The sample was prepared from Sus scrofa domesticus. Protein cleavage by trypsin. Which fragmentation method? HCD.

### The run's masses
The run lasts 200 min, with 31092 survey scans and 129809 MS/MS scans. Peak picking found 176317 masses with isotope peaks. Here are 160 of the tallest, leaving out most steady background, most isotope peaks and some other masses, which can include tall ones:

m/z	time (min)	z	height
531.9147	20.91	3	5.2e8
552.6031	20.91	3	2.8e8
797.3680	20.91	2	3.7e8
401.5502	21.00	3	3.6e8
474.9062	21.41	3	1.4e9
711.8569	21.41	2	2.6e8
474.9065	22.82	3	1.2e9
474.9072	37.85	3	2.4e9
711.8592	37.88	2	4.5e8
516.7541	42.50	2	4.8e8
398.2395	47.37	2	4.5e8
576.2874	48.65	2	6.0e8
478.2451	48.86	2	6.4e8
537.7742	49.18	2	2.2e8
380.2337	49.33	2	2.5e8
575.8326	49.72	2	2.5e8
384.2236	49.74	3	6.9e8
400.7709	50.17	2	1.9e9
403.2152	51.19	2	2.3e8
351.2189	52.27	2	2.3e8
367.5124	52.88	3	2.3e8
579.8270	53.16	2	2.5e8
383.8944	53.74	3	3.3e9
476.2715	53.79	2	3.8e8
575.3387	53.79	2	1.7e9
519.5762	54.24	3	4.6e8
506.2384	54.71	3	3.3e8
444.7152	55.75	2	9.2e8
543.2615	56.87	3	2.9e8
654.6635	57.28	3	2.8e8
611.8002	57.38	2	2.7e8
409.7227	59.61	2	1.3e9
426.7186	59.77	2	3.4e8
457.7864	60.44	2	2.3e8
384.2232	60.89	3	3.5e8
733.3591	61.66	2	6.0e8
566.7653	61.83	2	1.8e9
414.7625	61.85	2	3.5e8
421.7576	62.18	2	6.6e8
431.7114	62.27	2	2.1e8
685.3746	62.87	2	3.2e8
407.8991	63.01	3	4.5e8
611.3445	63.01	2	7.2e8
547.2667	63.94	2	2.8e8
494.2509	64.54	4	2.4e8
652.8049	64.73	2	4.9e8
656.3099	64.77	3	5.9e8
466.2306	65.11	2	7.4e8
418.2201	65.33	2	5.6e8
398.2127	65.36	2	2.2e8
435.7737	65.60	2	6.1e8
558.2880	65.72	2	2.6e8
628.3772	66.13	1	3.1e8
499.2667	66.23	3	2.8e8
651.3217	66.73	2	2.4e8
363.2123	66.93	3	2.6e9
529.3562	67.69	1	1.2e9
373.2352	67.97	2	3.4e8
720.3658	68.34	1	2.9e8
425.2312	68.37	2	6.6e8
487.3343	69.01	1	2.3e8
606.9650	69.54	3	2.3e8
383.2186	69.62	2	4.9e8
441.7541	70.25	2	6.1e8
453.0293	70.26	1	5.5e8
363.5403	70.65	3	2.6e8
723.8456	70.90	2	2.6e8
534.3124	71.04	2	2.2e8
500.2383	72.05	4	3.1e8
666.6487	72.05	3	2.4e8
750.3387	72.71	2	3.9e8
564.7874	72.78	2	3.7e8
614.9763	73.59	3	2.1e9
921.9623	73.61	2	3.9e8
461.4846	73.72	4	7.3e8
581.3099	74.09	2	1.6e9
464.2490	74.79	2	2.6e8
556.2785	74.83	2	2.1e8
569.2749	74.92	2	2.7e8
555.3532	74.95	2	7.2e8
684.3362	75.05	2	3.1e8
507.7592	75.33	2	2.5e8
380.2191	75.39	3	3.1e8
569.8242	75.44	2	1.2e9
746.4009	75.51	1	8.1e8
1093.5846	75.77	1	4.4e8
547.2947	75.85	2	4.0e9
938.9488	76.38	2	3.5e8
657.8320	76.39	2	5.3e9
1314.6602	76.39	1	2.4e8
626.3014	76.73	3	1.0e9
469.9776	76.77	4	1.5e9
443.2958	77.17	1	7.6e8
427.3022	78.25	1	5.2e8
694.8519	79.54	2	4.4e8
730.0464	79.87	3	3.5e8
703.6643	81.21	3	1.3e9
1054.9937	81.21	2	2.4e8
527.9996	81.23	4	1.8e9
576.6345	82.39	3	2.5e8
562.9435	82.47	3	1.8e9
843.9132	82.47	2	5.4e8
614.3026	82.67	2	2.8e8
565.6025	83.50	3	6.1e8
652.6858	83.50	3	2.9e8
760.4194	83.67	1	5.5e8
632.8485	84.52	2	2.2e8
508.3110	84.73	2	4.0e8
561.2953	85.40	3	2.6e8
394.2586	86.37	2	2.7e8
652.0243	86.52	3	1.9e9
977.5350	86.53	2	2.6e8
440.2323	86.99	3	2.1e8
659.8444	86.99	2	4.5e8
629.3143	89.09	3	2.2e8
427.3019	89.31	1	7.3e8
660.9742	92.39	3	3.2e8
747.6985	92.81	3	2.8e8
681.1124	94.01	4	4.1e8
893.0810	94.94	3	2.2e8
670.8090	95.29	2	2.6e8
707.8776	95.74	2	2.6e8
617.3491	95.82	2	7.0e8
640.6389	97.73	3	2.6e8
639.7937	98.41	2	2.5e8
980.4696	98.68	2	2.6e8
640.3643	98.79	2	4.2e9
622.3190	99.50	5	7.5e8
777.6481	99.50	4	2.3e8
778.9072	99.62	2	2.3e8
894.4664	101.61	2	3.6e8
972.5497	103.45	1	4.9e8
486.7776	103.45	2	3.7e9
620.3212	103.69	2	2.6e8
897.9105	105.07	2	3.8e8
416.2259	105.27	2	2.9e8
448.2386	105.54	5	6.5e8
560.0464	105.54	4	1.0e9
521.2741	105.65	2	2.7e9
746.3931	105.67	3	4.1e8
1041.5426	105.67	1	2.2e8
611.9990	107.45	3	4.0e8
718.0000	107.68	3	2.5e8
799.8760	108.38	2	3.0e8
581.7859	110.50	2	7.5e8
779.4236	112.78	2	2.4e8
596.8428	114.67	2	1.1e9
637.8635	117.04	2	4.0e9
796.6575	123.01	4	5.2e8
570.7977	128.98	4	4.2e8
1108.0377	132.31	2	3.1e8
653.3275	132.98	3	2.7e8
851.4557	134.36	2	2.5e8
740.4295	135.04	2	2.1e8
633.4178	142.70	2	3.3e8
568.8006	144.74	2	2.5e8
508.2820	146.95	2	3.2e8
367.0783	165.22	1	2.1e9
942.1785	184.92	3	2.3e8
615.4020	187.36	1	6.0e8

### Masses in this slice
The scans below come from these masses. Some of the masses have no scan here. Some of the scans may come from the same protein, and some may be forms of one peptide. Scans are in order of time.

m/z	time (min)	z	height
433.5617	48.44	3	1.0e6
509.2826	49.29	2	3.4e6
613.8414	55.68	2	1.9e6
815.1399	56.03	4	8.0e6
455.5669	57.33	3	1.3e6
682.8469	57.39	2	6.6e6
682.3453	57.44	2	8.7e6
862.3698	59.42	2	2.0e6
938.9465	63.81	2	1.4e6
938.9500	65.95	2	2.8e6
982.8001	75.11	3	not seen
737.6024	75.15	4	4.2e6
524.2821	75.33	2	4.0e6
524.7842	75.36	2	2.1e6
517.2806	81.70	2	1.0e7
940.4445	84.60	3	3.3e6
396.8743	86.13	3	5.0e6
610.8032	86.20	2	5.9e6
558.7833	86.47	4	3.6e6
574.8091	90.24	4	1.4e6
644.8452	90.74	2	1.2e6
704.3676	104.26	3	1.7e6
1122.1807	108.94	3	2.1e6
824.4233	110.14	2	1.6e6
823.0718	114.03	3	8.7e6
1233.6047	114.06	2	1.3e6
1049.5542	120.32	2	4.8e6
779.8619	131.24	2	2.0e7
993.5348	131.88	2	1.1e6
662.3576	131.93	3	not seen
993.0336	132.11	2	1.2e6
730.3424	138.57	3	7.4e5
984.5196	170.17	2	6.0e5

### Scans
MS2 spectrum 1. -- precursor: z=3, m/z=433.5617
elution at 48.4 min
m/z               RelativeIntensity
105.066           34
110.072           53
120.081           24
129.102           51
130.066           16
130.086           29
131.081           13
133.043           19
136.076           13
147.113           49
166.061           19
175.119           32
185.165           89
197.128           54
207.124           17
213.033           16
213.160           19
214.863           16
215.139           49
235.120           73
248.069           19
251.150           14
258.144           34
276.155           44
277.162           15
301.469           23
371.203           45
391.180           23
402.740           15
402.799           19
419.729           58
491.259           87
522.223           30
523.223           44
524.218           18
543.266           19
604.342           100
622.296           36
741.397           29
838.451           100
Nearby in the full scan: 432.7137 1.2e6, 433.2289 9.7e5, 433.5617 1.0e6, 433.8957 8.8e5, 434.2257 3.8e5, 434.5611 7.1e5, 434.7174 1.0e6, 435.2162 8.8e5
Hits:
* VISC[Carbamidomethyl]PHLGASTR with an M+1 precursor: firm
Explained peaks:
175.119: y1
491.259: y5
604.342: y6
741.397: y7
371.203: y7^2
838.451: y8
419.729: y8^2
543.266: y10^2
213.160: b2
185.165: a2
207.124: int. PH-CO
235.120: int. PH
248.069: int. SC[Carbamidomethyl]
251.150: int. HL
110.072: imm H
133.043: imm C(cam)

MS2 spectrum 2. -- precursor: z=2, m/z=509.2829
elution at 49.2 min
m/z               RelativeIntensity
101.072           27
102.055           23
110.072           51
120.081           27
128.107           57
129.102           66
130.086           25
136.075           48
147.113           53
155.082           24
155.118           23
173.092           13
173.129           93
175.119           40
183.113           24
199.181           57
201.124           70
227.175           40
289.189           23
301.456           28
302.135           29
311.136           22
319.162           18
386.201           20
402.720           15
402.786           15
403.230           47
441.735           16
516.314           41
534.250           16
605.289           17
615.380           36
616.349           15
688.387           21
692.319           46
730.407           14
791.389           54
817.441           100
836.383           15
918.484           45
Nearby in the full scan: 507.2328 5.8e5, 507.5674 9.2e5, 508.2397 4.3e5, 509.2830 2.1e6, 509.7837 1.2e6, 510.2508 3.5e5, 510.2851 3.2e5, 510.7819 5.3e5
Hits:
* VTSDVINAAK: firm
Explained peaks:
147.113: y1
289.189: y3
403.230: y4
516.314: y5
615.380: y6
730.407: y7
817.441: y8
918.484: y9
201.124: b2
129.102: y1-H2O
130.086: y1-NH3
386.201: y4-NH3
183.113: b2-H2O
173.129: a2
302.135: int. SDV

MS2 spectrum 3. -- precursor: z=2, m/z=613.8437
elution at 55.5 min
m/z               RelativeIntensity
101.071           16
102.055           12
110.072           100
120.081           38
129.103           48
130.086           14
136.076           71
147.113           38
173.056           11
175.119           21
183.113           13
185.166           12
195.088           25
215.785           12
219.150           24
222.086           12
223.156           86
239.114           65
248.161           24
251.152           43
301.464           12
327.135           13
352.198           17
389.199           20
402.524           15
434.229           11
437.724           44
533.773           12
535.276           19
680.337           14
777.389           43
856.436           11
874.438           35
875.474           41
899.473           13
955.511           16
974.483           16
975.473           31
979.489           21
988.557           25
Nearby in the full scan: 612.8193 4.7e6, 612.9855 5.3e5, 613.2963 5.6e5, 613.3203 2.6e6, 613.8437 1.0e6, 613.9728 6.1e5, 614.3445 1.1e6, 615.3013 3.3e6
Hits:
* THIETVTNALK: good
Explained peaks:
147.113: y1
875.474: y8
988.557: y9
239.114: b2
352.198: b3
129.103: y1-H2O
130.086: y1-NH3
102.055: imm E
110.072: imm H

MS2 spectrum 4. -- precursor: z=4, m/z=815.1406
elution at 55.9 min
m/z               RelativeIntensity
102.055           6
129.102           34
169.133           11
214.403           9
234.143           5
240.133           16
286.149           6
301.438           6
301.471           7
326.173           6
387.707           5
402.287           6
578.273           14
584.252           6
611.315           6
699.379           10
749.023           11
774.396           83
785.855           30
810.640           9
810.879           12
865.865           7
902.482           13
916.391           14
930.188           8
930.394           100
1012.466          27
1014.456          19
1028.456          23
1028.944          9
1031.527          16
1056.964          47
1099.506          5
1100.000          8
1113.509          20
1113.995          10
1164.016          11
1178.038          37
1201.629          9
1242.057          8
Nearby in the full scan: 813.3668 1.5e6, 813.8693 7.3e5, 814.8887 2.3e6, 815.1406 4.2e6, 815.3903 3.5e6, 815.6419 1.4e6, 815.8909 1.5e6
Hits:
* REPVEQTGDGERTDC[Carbamidomethyl]EPVGLEKPVEQSSK with an M+1 precursor: good
Explained peaks:
234.143: y2
578.273: y5
774.396: y7
387.707: y7^2
902.482: y8
1031.527: y9
1201.629: y11
699.379: y13^2
749.023: y20^3
286.149: b2
611.315: b5
1012.466: b9
785.855: b14^2
865.865: b15^2
930.394: b16^2
1028.456: b18^2
1056.964: b19^2
1113.509: b20^2
1178.038: b21^2
1242.057: b22^2
129.102: y1-H2O
810.640: prec-NH3^4
102.055: imm E

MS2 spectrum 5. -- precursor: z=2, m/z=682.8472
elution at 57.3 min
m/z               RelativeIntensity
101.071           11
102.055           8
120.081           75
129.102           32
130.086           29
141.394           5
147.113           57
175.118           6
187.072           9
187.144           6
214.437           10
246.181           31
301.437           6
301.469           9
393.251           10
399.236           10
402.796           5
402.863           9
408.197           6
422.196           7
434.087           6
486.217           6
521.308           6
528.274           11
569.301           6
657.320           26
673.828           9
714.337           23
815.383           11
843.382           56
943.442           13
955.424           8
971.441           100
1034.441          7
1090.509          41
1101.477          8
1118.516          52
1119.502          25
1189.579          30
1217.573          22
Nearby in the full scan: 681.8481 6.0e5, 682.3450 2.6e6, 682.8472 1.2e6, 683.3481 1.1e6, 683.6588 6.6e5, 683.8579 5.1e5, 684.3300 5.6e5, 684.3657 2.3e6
Hits:
* RLEEEGEQFVK with an M+1 precursor: firm
Explained peaks:
147.113: y1
246.181: y2
393.251: y3
521.308: y4
399.236: b3
528.274: b4
657.320: b5
714.337: b6
843.382: b7
422.196: b7^2
971.441: b8
486.217: b8^2
1118.516: b9
1217.573: b10
129.102: y1-H2O
130.086: y1-NH3
1189.579: y10-H2O
1101.477: b9-NH3
815.383: a7
943.442: a8
1090.509: a9
673.828: prec-NH3^2
187.072: int. EG
101.071: imm Q
102.055: imm E
120.081: imm F

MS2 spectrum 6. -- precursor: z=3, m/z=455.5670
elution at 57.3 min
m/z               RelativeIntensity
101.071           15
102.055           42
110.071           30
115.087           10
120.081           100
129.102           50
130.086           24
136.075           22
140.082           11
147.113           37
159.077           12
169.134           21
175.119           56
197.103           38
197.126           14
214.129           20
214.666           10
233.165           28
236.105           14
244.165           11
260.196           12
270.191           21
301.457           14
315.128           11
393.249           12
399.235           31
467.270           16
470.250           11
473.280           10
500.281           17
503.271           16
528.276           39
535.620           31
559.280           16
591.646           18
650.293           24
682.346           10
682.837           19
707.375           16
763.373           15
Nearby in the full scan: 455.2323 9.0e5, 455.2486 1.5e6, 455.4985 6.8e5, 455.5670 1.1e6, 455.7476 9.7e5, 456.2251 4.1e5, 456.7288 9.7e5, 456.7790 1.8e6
Hits:
* RLEEEGEQFVK with an M+1 precursor: firm
Explained peaks:
147.113: y1
393.249: y3
197.126: y3^2
707.375: y6
270.191: b2
399.235: b3
528.276: b4
129.102: y1-H2O
130.086: y1-NH3
500.281: a4
682.346: prec^2
315.128: int. GEQ
101.071: imm Q
102.055: imm E
120.081: imm F

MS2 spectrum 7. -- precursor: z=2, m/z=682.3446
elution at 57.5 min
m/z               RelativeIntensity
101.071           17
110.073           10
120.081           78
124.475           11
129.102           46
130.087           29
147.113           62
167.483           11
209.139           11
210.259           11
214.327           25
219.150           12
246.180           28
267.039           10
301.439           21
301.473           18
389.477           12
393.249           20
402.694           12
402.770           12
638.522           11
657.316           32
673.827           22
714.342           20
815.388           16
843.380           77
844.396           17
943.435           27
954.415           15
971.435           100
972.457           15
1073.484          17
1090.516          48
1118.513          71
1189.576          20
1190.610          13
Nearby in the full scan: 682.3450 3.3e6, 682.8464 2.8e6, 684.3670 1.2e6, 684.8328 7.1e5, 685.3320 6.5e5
Hits:
* RLEEEGEQFVK: firm
Explained peaks:
147.113: y1
246.180: y2
393.249: y3
657.316: b5
714.342: b6
843.380: b7
971.435: b8
1118.513: b9
129.102: y1-H2O
130.087: y1-NH3
1189.576: y10-H2O
954.415: b8-NH3
815.388: a7
1090.516: a9
673.827: prec-NH3^2
101.071: imm Q
120.081: imm F

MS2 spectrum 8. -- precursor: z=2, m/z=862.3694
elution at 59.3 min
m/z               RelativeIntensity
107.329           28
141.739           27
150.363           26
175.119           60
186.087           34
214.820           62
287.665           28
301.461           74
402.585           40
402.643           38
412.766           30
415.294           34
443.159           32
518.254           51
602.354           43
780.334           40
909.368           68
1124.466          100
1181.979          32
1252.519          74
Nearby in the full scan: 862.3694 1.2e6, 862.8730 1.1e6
Hits:
* GTGQQQSQEMMEVDR: good
Explained peaks:
175.119: y1
518.254: y4
780.334: y6
909.368: y7
1124.466: y9
1252.519: y10
186.087: int. GQ

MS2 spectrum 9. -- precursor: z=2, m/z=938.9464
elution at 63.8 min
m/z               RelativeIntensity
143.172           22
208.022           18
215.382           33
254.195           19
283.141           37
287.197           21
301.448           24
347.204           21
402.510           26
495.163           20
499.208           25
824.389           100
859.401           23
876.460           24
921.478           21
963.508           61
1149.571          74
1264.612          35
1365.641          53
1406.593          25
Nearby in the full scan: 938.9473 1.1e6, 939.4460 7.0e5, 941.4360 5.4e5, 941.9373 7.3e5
Hits:
* AASPGQTN[Deamidated]GESSTEVLATR: good
Explained peaks:
347.204: y3
963.508: y9
1149.571: y11
1264.612: y12
1365.641: y13
824.389: y16^2
859.401: y17-NH3^2
283.141: int. PGQ

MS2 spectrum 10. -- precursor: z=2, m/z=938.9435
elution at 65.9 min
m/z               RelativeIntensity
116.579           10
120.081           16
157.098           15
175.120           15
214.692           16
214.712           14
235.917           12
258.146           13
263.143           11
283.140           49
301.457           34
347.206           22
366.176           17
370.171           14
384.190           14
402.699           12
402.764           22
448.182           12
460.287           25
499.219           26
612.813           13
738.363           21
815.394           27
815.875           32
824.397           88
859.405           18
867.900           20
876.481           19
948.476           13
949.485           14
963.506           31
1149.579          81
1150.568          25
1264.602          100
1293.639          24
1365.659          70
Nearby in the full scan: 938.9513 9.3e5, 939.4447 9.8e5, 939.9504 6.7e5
The same precursor as scan 9, but 2 min later. Recurring here: that scan's y3, y9, y11, y12, y13 and y16^2.
Hits:
* AASPGQTN[Deamidated]GESSTEVLATR: firm
Explained peaks:
175.120: y1
347.206: y3
460.287: y4
876.481: y8
963.506: y9
1149.579: y11
1264.602: y12
1365.659: y13
824.397: y16^2
867.900: y17^2
384.190: b5
738.363: y14-H2O^2
815.394: y16-H2O^2
815.875: y16-NH3^2
859.405: y17-NH3^2
366.176: b5-H2O
283.140: int. PGQ
370.171: int. SPGQ
499.219: int. PGQTN[Deamidated]

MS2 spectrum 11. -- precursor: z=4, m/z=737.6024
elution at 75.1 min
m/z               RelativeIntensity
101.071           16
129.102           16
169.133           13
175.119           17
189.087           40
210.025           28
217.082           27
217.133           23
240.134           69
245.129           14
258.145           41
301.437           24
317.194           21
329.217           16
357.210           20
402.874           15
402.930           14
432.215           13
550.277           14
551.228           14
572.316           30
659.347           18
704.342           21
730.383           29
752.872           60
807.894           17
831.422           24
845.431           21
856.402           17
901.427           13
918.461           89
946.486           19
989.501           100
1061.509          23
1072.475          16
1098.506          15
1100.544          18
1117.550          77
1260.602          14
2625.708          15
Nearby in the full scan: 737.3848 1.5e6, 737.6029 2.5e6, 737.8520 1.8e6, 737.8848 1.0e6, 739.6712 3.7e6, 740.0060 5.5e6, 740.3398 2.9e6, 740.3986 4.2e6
Hits:
* SEPVKEEGSELEQPFAQDTSSVGPDRK with an M+1 precursor: good
* SEPVKEEGSELEQ[Deamidated]PFAQDTSSVGPDRK: speculative
Explained peaks, taking the likeliest candidate:
258.145: y4^2
572.316: y5
845.431: y8
946.486: y9
1061.509: y10
1260.602: y12
704.342: y13^2
752.872: y14^2
217.082: b2
856.402: b8
1072.475: b10
129.102: y1-H2O
807.894: y15-H2O^2
189.087: a2
357.210: int. VKE
101.071: imm Q

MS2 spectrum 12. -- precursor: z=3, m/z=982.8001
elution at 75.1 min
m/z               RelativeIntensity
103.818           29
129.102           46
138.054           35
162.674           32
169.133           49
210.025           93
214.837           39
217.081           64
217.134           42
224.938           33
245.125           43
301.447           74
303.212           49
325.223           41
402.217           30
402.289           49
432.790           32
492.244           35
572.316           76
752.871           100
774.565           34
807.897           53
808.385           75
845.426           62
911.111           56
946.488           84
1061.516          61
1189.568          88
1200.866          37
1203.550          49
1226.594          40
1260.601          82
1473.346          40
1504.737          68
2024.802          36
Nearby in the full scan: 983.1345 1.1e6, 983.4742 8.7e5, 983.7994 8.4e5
Hits:
* SEPVKEEGSELEQPFAQDTSSVGPDRK: good
Explained peaks:
303.212: y2
572.316: y5
946.488: y9
1061.516: y10
1189.568: y11
1260.601: y12
1504.737: y14
752.871: y14^2
1203.550: y22^2
217.081: b2
129.102: y1-H2O
807.897: y15-H2O^2
808.385: y15-NH3^2
217.134: int. PF-CO
245.125: int. PF
325.223: int. PVK

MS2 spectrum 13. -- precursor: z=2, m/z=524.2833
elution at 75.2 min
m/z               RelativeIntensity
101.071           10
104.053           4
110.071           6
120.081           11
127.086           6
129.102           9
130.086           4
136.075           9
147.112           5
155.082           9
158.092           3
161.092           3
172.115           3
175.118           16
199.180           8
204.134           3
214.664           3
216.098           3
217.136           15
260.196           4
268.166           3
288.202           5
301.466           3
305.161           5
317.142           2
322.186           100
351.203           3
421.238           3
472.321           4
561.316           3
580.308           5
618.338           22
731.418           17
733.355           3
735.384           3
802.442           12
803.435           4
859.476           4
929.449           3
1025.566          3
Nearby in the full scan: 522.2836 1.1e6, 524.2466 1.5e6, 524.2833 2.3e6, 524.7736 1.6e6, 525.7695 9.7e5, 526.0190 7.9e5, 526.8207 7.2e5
Hits:
* TSQIGC[Carbamidomethyl]LLR: firm
Explained peaks:
175.118: y1
288.202: y2
561.316: y4
618.338: y5
731.418: y6
859.476: y7
317.142: b3
158.092: y1-NH3
161.092: a2
101.071: imm Q

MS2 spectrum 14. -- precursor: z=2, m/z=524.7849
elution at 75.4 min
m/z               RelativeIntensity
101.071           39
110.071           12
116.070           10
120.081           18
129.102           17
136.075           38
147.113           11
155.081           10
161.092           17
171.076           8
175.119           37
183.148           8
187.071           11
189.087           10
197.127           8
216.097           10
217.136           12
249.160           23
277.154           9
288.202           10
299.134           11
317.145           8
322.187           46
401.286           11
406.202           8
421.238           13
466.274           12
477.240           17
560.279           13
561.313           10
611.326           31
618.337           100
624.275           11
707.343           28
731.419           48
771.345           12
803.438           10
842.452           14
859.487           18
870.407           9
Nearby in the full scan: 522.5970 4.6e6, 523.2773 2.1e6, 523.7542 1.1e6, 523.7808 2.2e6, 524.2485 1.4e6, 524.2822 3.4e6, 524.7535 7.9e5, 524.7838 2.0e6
Hits:
* TSQIGC[Carbamidomethyl]LLR with an M+1 precursor: firm
Explained peaks:
175.119: y1
288.202: y2
401.286: y3
561.313: y4
618.337: y5
731.419: y6
859.487: y7
189.087: b2
317.145: b3
842.452: y7-NH3
171.076: b2-H2O
299.134: b3-H2O
161.092: a2
216.097: int. SQ
101.071: imm Q

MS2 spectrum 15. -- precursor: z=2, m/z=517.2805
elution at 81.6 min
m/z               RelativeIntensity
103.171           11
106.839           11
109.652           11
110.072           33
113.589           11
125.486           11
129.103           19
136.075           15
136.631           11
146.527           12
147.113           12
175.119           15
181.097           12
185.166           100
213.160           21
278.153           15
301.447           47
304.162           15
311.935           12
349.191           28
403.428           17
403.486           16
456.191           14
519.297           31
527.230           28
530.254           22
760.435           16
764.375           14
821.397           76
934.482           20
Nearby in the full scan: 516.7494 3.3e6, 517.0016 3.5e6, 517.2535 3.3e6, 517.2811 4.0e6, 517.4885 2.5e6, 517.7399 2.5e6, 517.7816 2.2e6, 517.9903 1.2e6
Hits:
* VLGNMGLAMK: firm
Explained peaks:
147.113: y1
278.153: y2
349.191: y3
519.297: y5
764.375: y7
821.397: y8
934.482: y9
213.160: b2
129.103: y1-H2O
185.166: a2

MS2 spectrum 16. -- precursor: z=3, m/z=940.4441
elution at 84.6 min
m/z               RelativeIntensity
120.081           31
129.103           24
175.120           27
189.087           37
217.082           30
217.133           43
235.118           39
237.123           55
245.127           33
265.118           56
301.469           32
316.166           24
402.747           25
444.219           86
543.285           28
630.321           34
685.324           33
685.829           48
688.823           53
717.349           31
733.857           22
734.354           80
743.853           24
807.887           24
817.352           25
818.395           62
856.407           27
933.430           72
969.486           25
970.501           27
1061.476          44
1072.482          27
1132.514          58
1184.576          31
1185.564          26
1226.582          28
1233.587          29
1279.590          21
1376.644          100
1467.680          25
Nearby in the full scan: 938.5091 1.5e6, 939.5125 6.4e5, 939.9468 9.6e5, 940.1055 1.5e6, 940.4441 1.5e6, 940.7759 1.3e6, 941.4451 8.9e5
Hits:
* SEPVKEEGSELEQPFAQDTSSVGPDR with an M+1 precursor: firm
Explained peaks:
175.120: y1
444.219: y4
543.285: y5
630.321: y6
717.349: y7
818.395: y8
933.430: y9
1061.476: y10
1132.514: y11
1279.590: y12
1376.644: y13
688.823: y13^2
217.082: b2
856.407: b8
1072.482: b10
1185.564: b11
743.853: y14-H2O^2
189.087: a2
217.133: int. PF-CO
245.127: int. PF
316.166: int. PFA
120.081: imm F

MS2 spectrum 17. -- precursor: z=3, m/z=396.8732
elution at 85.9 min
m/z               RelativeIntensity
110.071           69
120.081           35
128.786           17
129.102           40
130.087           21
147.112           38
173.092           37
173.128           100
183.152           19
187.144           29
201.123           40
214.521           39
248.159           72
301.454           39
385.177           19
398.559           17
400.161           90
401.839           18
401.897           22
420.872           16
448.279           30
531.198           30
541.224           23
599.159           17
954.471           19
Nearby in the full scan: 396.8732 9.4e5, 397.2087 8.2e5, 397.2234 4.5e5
Hits:
* DFHMPITVTK: good
Explained peaks:
147.112: y1
248.159: y2
448.279: y4
400.161: b3
531.198: b4
129.102: y1-H2O
130.087: y1-NH3
173.128: int. TV-CO
201.123: int. TV
110.071: imm H
120.081: imm F

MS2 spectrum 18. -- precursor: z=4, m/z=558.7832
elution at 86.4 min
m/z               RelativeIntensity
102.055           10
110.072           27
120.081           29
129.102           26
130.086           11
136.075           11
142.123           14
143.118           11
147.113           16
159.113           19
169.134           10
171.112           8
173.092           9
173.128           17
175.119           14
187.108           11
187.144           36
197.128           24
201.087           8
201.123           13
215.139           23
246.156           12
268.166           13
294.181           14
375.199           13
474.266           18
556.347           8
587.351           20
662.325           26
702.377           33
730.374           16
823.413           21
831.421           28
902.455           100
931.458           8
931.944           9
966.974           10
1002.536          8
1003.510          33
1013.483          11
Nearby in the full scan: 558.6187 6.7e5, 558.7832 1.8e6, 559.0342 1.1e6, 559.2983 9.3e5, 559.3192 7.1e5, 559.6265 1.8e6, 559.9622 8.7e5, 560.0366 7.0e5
Hits:
* LSVASEGESHLLREDSEVFK: good
Explained peaks:
147.113: y1
294.181: y2
197.128: y3^2
730.374: y12^2
823.413: y14^2
931.458: y16^2
966.974: y17^2
201.123: b2
129.102: y1-H2O
130.086: y1-NH3
173.128: a2
102.055: imm E
110.072: imm H
120.081: imm F
Likely co-fragmented peptide: LTAEDLVEAR (2+), giving y1 175.119, b2 215.139, y2 246.156, y3 375.199, y4 474.266, y5 587.351, y6 702.377, y7 831.421, y8 902.455, y9 1003.510

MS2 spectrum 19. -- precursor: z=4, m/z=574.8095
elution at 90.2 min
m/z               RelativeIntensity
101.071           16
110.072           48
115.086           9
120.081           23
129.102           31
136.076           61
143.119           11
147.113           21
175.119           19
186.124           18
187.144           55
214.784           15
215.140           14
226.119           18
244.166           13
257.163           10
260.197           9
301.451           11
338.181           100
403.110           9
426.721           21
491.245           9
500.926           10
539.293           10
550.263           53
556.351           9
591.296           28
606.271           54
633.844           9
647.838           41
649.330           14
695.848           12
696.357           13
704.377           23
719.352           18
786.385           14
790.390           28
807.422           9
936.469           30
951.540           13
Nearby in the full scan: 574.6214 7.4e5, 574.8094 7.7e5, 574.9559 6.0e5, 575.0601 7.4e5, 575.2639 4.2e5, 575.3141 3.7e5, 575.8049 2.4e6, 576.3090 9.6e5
Hits:
* GKAEAADLRPGDIIVAIN[Deamidated]GESAK: good
Explained peaks:
147.113: y1
491.245: y5
606.271: y6
719.352: y7
790.390: y8
186.124: b2
257.163: b3
591.296: b12^2
647.838: b13^2
704.377: b14^2
129.102: y1-H2O
120.081: b3-H2O^2

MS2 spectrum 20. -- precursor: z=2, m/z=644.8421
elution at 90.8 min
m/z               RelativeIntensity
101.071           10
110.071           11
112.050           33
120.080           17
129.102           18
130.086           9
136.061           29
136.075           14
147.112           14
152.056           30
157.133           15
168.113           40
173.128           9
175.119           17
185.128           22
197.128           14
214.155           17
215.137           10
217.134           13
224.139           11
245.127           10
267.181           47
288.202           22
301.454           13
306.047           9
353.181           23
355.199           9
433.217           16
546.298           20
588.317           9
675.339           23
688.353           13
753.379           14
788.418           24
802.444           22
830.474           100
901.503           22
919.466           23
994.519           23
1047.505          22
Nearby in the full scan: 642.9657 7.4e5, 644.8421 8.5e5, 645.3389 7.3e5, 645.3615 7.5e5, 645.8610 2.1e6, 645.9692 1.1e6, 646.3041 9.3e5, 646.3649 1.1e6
Hits:
* QLQMLELGSNR: good
Explained peaks:
175.119: y1
433.217: y4
546.298: y5
675.339: y6
788.418: y7
919.466: y8
1047.505: y9
224.139: b2-H2O
353.181: b3-NH3
101.071: a1
214.155: a2

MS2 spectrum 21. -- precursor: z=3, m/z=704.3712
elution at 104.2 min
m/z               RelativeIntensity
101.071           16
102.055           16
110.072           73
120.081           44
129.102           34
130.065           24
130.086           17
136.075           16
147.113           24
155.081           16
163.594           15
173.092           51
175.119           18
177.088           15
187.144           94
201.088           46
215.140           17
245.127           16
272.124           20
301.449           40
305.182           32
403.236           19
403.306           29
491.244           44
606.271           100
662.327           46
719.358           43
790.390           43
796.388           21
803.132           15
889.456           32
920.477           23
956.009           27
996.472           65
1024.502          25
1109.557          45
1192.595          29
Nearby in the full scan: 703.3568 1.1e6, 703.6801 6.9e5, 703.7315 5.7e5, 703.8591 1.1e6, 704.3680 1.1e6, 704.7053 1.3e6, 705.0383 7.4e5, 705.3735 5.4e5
Relative to scan 19, this peptide measures about 185.12 Da lighter. Shared peaks include scan 19's y1, y5, y6, y7 and y8.
Hits:
* AEAADLRPGDIIVAIN[Deamidated]GESAK: firm
Explained peaks:
147.113: y1
305.182: y3
491.244: y5
606.271: y6
719.358: y7
790.390: y8
889.456: y9
956.009: y19^2
201.088: b2
272.124: b3
996.472: b10
1109.557: b11
129.102: y1-H2O
130.086: y1-NH3
173.092: a2
155.081: int. PG
102.055: imm E

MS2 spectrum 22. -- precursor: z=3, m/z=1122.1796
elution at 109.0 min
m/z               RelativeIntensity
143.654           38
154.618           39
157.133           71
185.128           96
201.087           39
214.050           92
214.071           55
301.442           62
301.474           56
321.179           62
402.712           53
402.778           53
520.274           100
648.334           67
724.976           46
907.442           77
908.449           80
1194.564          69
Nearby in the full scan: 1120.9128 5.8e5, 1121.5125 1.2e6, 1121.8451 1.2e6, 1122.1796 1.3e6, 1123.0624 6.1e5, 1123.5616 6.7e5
Hits:
* LAEEEDLFGSAHPEEGDLDLASESTAQAQSSK with an M+3 precursor: tentative
Explained peaks:
321.179: y3
520.274: y5
648.334: y6
907.442: y9
1194.564: y12
185.128: b2
157.133: a2
201.087: int. AE
908.449: y9 13C

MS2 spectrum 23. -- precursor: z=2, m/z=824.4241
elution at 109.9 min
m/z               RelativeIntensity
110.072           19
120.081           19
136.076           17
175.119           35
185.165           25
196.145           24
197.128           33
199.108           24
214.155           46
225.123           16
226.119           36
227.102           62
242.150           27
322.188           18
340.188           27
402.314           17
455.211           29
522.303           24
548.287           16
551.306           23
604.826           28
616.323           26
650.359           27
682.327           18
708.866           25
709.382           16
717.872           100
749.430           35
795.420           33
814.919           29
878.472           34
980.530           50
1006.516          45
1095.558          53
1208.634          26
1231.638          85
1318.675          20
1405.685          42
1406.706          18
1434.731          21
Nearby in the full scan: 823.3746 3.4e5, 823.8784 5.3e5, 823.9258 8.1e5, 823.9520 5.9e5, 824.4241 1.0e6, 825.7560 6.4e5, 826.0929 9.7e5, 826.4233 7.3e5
Hits:
* QLSSPQQEVQSIFR with an M+1 precursor: firm
Explained peaks:
175.119: y1
322.188: y2
522.303: y4
650.359: y5
749.430: y6
878.472: y7
1006.516: y8
1231.638: y10
616.323: y10^2
1318.675: y11
1405.685: y12
242.150: b2
225.123: b2-NH3
214.155: a2
814.919: prec-H2O^2
226.119: int. PQ
120.081: imm F

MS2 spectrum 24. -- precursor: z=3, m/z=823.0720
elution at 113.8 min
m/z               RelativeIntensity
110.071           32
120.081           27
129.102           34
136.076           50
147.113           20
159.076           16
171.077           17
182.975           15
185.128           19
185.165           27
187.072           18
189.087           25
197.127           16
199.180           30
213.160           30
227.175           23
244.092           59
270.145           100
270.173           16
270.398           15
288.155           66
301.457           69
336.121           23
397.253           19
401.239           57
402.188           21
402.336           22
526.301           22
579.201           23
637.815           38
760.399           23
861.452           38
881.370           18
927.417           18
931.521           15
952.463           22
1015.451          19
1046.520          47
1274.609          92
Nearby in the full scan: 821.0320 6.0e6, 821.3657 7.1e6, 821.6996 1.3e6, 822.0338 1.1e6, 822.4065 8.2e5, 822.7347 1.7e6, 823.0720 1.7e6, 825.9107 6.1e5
Hits:
* TSVLIVYGDQDPMGQTSFEHLK with an M+2 precursor: good
* TSVLIVYGDQ[Deamidated]DPMGQTSFEHLK with an M+1 precursor: speculative
Explained peaks, taking the likeliest candidate:
147.113: y1
397.253: y3
526.301: y4
760.399: y6
861.452: y7
1046.520: y9
1274.609: y11
637.815: y11^2
189.087: b2
288.155: b3
401.239: b4
129.102: y1-H2O
171.077: b2-H2O
270.145: b3-H2O
185.165: int. VL-CO
199.180: int. LI-CO
213.160: int. VL
227.175: int. LI
244.092: int. DQ
336.121: int. YGD
110.071: imm H
120.081: imm F
136.076: imm Y

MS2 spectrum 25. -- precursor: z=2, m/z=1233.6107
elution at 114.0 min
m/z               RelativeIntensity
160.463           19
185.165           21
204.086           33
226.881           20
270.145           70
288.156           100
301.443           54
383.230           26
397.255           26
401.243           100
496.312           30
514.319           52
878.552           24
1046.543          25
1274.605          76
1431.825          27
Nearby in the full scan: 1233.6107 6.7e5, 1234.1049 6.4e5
Hits:
* TSVLIVYGDQDPMGQTSFEHLK with an M+1 precursor: good
Explained peaks:
397.255: y3
1046.543: y9
1274.605: y11
288.156: b3
401.243: b4
514.319: b5
270.145: b3-H2O
383.230: b4-H2O
496.312: b5-H2O

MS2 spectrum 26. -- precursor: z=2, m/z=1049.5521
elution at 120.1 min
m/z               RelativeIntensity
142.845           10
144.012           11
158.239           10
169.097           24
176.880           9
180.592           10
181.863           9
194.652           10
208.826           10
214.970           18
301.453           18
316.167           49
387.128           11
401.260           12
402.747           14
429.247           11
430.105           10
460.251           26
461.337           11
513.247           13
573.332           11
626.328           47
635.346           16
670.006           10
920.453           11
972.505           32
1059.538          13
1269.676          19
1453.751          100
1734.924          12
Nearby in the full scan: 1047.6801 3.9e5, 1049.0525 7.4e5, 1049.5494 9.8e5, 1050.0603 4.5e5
Hits:
* GGTPAFLPSPLSPQSSLPTSR with an M+1 precursor: good
Explained peaks:
460.251: y4
573.332: y5
972.505: y9
1059.538: y10
1269.676: y12
635.346: y12^2
1453.751: y14
1734.924: b18
513.247: b6-H2O
626.328: b7-H2O
169.097: int. PA
316.167: int. PAF
429.247: int. PAFL

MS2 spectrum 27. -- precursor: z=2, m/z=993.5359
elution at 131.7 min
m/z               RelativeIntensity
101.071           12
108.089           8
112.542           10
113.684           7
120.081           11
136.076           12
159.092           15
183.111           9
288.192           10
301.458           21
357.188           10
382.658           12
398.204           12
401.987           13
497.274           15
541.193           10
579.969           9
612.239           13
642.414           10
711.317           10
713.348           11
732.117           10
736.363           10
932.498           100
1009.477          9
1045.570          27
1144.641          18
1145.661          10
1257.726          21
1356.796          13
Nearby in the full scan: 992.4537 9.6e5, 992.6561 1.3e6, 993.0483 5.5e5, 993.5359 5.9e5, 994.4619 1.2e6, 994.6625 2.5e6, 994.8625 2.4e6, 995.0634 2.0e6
Hits:
* QAGDWAVLVLPPQPSPGPR with an M+1 precursor: good
Explained peaks:
932.498: y9
1045.570: y10
1144.641: y11
1257.726: y12
1356.796: y13
612.239: b6-NH3
101.071: a1
357.188: int. WAV
159.092: imm W

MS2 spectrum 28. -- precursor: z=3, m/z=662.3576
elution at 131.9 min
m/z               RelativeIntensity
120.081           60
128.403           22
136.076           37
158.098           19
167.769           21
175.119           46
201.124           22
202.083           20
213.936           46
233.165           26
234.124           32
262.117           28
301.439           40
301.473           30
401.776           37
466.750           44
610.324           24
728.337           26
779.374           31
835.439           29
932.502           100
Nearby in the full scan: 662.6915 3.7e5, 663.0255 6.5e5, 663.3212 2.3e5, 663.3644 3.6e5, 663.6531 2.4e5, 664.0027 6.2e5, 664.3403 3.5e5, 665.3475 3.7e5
Hits:
* QAGDWAVLVLPPQPSPGPR: good
Explained peaks:
175.119: y1
610.324: y6
835.439: y8
932.502: y9
466.750: y9^2
728.337: b7

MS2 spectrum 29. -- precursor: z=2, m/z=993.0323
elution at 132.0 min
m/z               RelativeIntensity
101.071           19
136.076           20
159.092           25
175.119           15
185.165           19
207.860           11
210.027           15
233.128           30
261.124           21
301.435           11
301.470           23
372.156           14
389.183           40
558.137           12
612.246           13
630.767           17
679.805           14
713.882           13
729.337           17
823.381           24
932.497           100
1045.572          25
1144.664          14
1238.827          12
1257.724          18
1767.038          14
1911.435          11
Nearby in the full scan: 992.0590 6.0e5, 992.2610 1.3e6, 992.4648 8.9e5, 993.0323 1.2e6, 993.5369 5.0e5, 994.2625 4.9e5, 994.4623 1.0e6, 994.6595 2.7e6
Hits:
* QAGDWAVLVLPPQPSPGPR: good
Explained peaks:
175.119: y1
932.497: y9
1045.572: y10
1144.664: y11
1257.724: y12
372.156: b4
612.246: b6-NH3
101.071: a1
159.092: imm W

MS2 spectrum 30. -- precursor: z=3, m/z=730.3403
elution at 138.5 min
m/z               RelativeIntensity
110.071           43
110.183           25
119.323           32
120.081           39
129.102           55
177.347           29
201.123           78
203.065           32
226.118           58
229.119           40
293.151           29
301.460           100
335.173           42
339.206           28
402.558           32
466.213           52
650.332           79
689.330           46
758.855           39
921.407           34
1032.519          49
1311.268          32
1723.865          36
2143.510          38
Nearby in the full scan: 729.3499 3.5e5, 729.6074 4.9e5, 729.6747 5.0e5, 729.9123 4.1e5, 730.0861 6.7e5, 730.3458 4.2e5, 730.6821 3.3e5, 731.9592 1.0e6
Hits:
* KADC[Carbamidomethyl]TITMSDSDLVALMMGK with an M+2 precursor: good
Explained peaks:
335.173: y3
466.213: y4
650.332: y6
689.330: b6
921.407: b8
129.102: y1-H2O

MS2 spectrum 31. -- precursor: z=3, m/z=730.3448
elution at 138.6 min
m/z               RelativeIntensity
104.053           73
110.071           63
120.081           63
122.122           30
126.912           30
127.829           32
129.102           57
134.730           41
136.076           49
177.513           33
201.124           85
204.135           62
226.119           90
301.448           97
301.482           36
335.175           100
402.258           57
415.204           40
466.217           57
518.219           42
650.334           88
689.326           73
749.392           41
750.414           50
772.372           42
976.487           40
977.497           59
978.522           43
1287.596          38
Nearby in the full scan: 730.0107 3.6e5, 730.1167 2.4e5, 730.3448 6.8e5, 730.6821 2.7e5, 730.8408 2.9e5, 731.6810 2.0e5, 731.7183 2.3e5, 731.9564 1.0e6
Hits:
* KADC[Carbamidomethyl]TITMSDSDLVALMMGK with an M+2 precursor: good
Explained peaks:
204.135: y2
335.175: y3
466.217: y4
650.334: y6
749.392: y7
977.497: y9
689.326: b6
129.102: y1-H2O
772.372: b7-H2O
104.053: imm M

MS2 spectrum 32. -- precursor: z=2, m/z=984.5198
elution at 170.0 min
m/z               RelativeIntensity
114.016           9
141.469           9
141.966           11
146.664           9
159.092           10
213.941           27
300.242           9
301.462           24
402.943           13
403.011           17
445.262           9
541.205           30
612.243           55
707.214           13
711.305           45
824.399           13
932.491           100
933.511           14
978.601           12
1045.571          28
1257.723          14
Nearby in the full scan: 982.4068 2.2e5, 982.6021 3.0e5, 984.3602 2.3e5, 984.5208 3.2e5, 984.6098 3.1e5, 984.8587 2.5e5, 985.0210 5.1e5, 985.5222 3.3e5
Against scan 29, the neutral mass is about 17.02 Da lighter. Shared peaks include that scan's y9, y10 and y12.
Hits:
* [Gln->pyro-Glu]-QAGDWAVLVLPPQPSPGPR: good
Explained peaks:
932.491: y9
1045.571: y10
1257.723: y12
541.205: b5
612.243: b6
711.305: b7
824.399: b8
159.092: imm W

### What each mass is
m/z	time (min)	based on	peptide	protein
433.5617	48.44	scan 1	VISC[Carbamidomethyl]PHLGASTR with an M+1 precursor	PHGDH
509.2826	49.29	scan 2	VTSDVINAAK	PHGDH
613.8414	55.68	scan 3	THIETVTNALK	AP-2 complex subunit alpha (A0A480T870)
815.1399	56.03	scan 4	REPVEQTGDGERTDC[Carbamidomethyl]EPVGLEKPVEQSSK with an M+1 precursor	SAFB
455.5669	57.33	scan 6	RLEEEGEQFVK with an M+1 precursor	ZYG11B
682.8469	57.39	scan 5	RLEEEGEQFVK with an M+1 precursor	ZYG11B
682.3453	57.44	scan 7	RLEEEGEQFVK	ZYG11B
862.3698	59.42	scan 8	GTGQQQSQEMMEVDR	Protein phosphatase 1 regulatory subunit 7 (A0A4X1T0A4)
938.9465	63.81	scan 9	AASPGQTN[Deamidated]GESSTEVLATR	PDZ and LIM domain protein 2 (A0A8D0RI73)
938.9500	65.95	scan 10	AASPGQTN[Deamidated]GESSTEVLATR	PDZ and LIM domain protein 2 (A0A8D0RI73)
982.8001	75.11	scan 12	SEPVKEEGSELEQPFAQDTSSVGPDRK	SAFB
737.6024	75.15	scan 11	SEPVKEEGSELEQPFAQDTSSVGPDRK with an M+1 precursor	SAFB
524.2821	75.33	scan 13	TSQIGC[Carbamidomethyl]LLR	AP-2 complex subunit alpha (A0A480T870)
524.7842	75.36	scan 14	TSQIGC[Carbamidomethyl]LLR with an M+1 precursor	AP-2 complex subunit alpha (A0A480T870)
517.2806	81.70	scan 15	VLGNMGLAMK	ZYG11B
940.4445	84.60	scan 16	SEPVKEEGSELEQPFAQDTSSVGPDR with an M+1 precursor	SAFB
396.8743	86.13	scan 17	DFHMPITVTK	PDZ and LIM domain protein 2 (A0A8D0RI73)
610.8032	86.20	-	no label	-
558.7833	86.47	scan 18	LSVASEGESHLLREDSEVFK	PDZ and LIM domain protein 2 (A0A8D0RI73)
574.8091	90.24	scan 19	GKAEAADLRPGDIIVAIN[Deamidated]GESAK	PDZ and LIM domain protein 2 (A0A8D0RI73)
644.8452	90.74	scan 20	QLQMLELGSNR	Protein phosphatase 1 regulatory subunit 7 (A0A4X1T0A4)
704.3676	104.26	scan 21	AEAADLRPGDIIVAIN[Deamidated]GESAK	PDZ and LIM domain protein 2 (A0A8D0RI73)
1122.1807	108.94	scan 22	LAEEEDLFGSAHPEEGDLDLASESTAQAQSSK with an M+3 precursor (uncertain)	SAFB, if the peptide is right
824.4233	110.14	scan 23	QLSSPQQEVQSIFR with an M+1 precursor	AP-2 complex subunit alpha (A0A480T870)
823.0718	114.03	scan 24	TSVLIVYGDQDPMGQTSFEHLK with an M+2 precursor	ABHD14B
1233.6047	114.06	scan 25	TSVLIVYGDQDPMGQTSFEHLK with an M+1 precursor	ABHD14B
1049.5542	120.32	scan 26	GGTPAFLPSPLSPQSSLPTSR with an M+1 precursor	PDZ and LIM domain protein 2 (A0A8D0RI73)
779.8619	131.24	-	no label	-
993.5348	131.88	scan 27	QAGDWAVLVLPPQPSPGPR with an M+1 precursor	PDZ and LIM domain protein 2 (A0A8D0RI73)
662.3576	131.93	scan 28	QAGDWAVLVLPPQPSPGPR	PDZ and LIM domain protein 2 (A0A8D0RI73)
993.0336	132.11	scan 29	QAGDWAVLVLPPQPSPGPR	PDZ and LIM domain protein 2 (A0A8D0RI73)
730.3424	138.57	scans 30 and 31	KADC[Carbamidomethyl]TITMSDSDLVALMMGK with an M+2 precursor	ZYG11B
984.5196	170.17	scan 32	[Gln->pyro-Glu]-QAGDWAVLVLPPQPSPGPR	PDZ and LIM domain protein 2 (A0A8D0RI73)

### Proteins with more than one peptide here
- Scans 1 and 2: 2 peptides of D-3-phosphoglycerate dehydrogenase (PHGDH, A5GFY8). These scans cover residues 59-68 and 278-289 of its 533 residues.
- Scans 3, 13, 14 and 23: 3 peptides of AP-2 complex subunit alpha (A0A480T870). These scans cover residues 368-378, 842-855 and 897-905 of its 938 residues.
- Scans 4, 11, 12 and 16: 3 peptides of Scaffold attachment factor B (SAFB, A0A4X1VQI6). These scans cover residues 296-322 and 364-392 of its 985 residues. Scan 22 may belong here too.
- Scans 5, 6, 7, 15, 30 and 31: 3 peptides of Sterol carrier protein 2 (ZYG11B, A0A8D1AFX8). These scans cover residues 673-683, 722-741 and 755-764 of its 777 residues.
- Scans 8 and 20: 2 peptides of Protein phosphatase 1 regulatory subunit 7 (A0A4X1T0A4). These scans cover residues 6-20 and 187-197 of its 483 residues.
- Scans 9, 10, 17, 18, 19, 21, 26, 27, 28, 29 and 32: 7 peptides of PDZ and LIM domain protein 2 (A0A8D0RI73). These scans cover residues 22-31, 36-58, 85-103, 182-200, 206-225 and 256-276 of its 353 residues.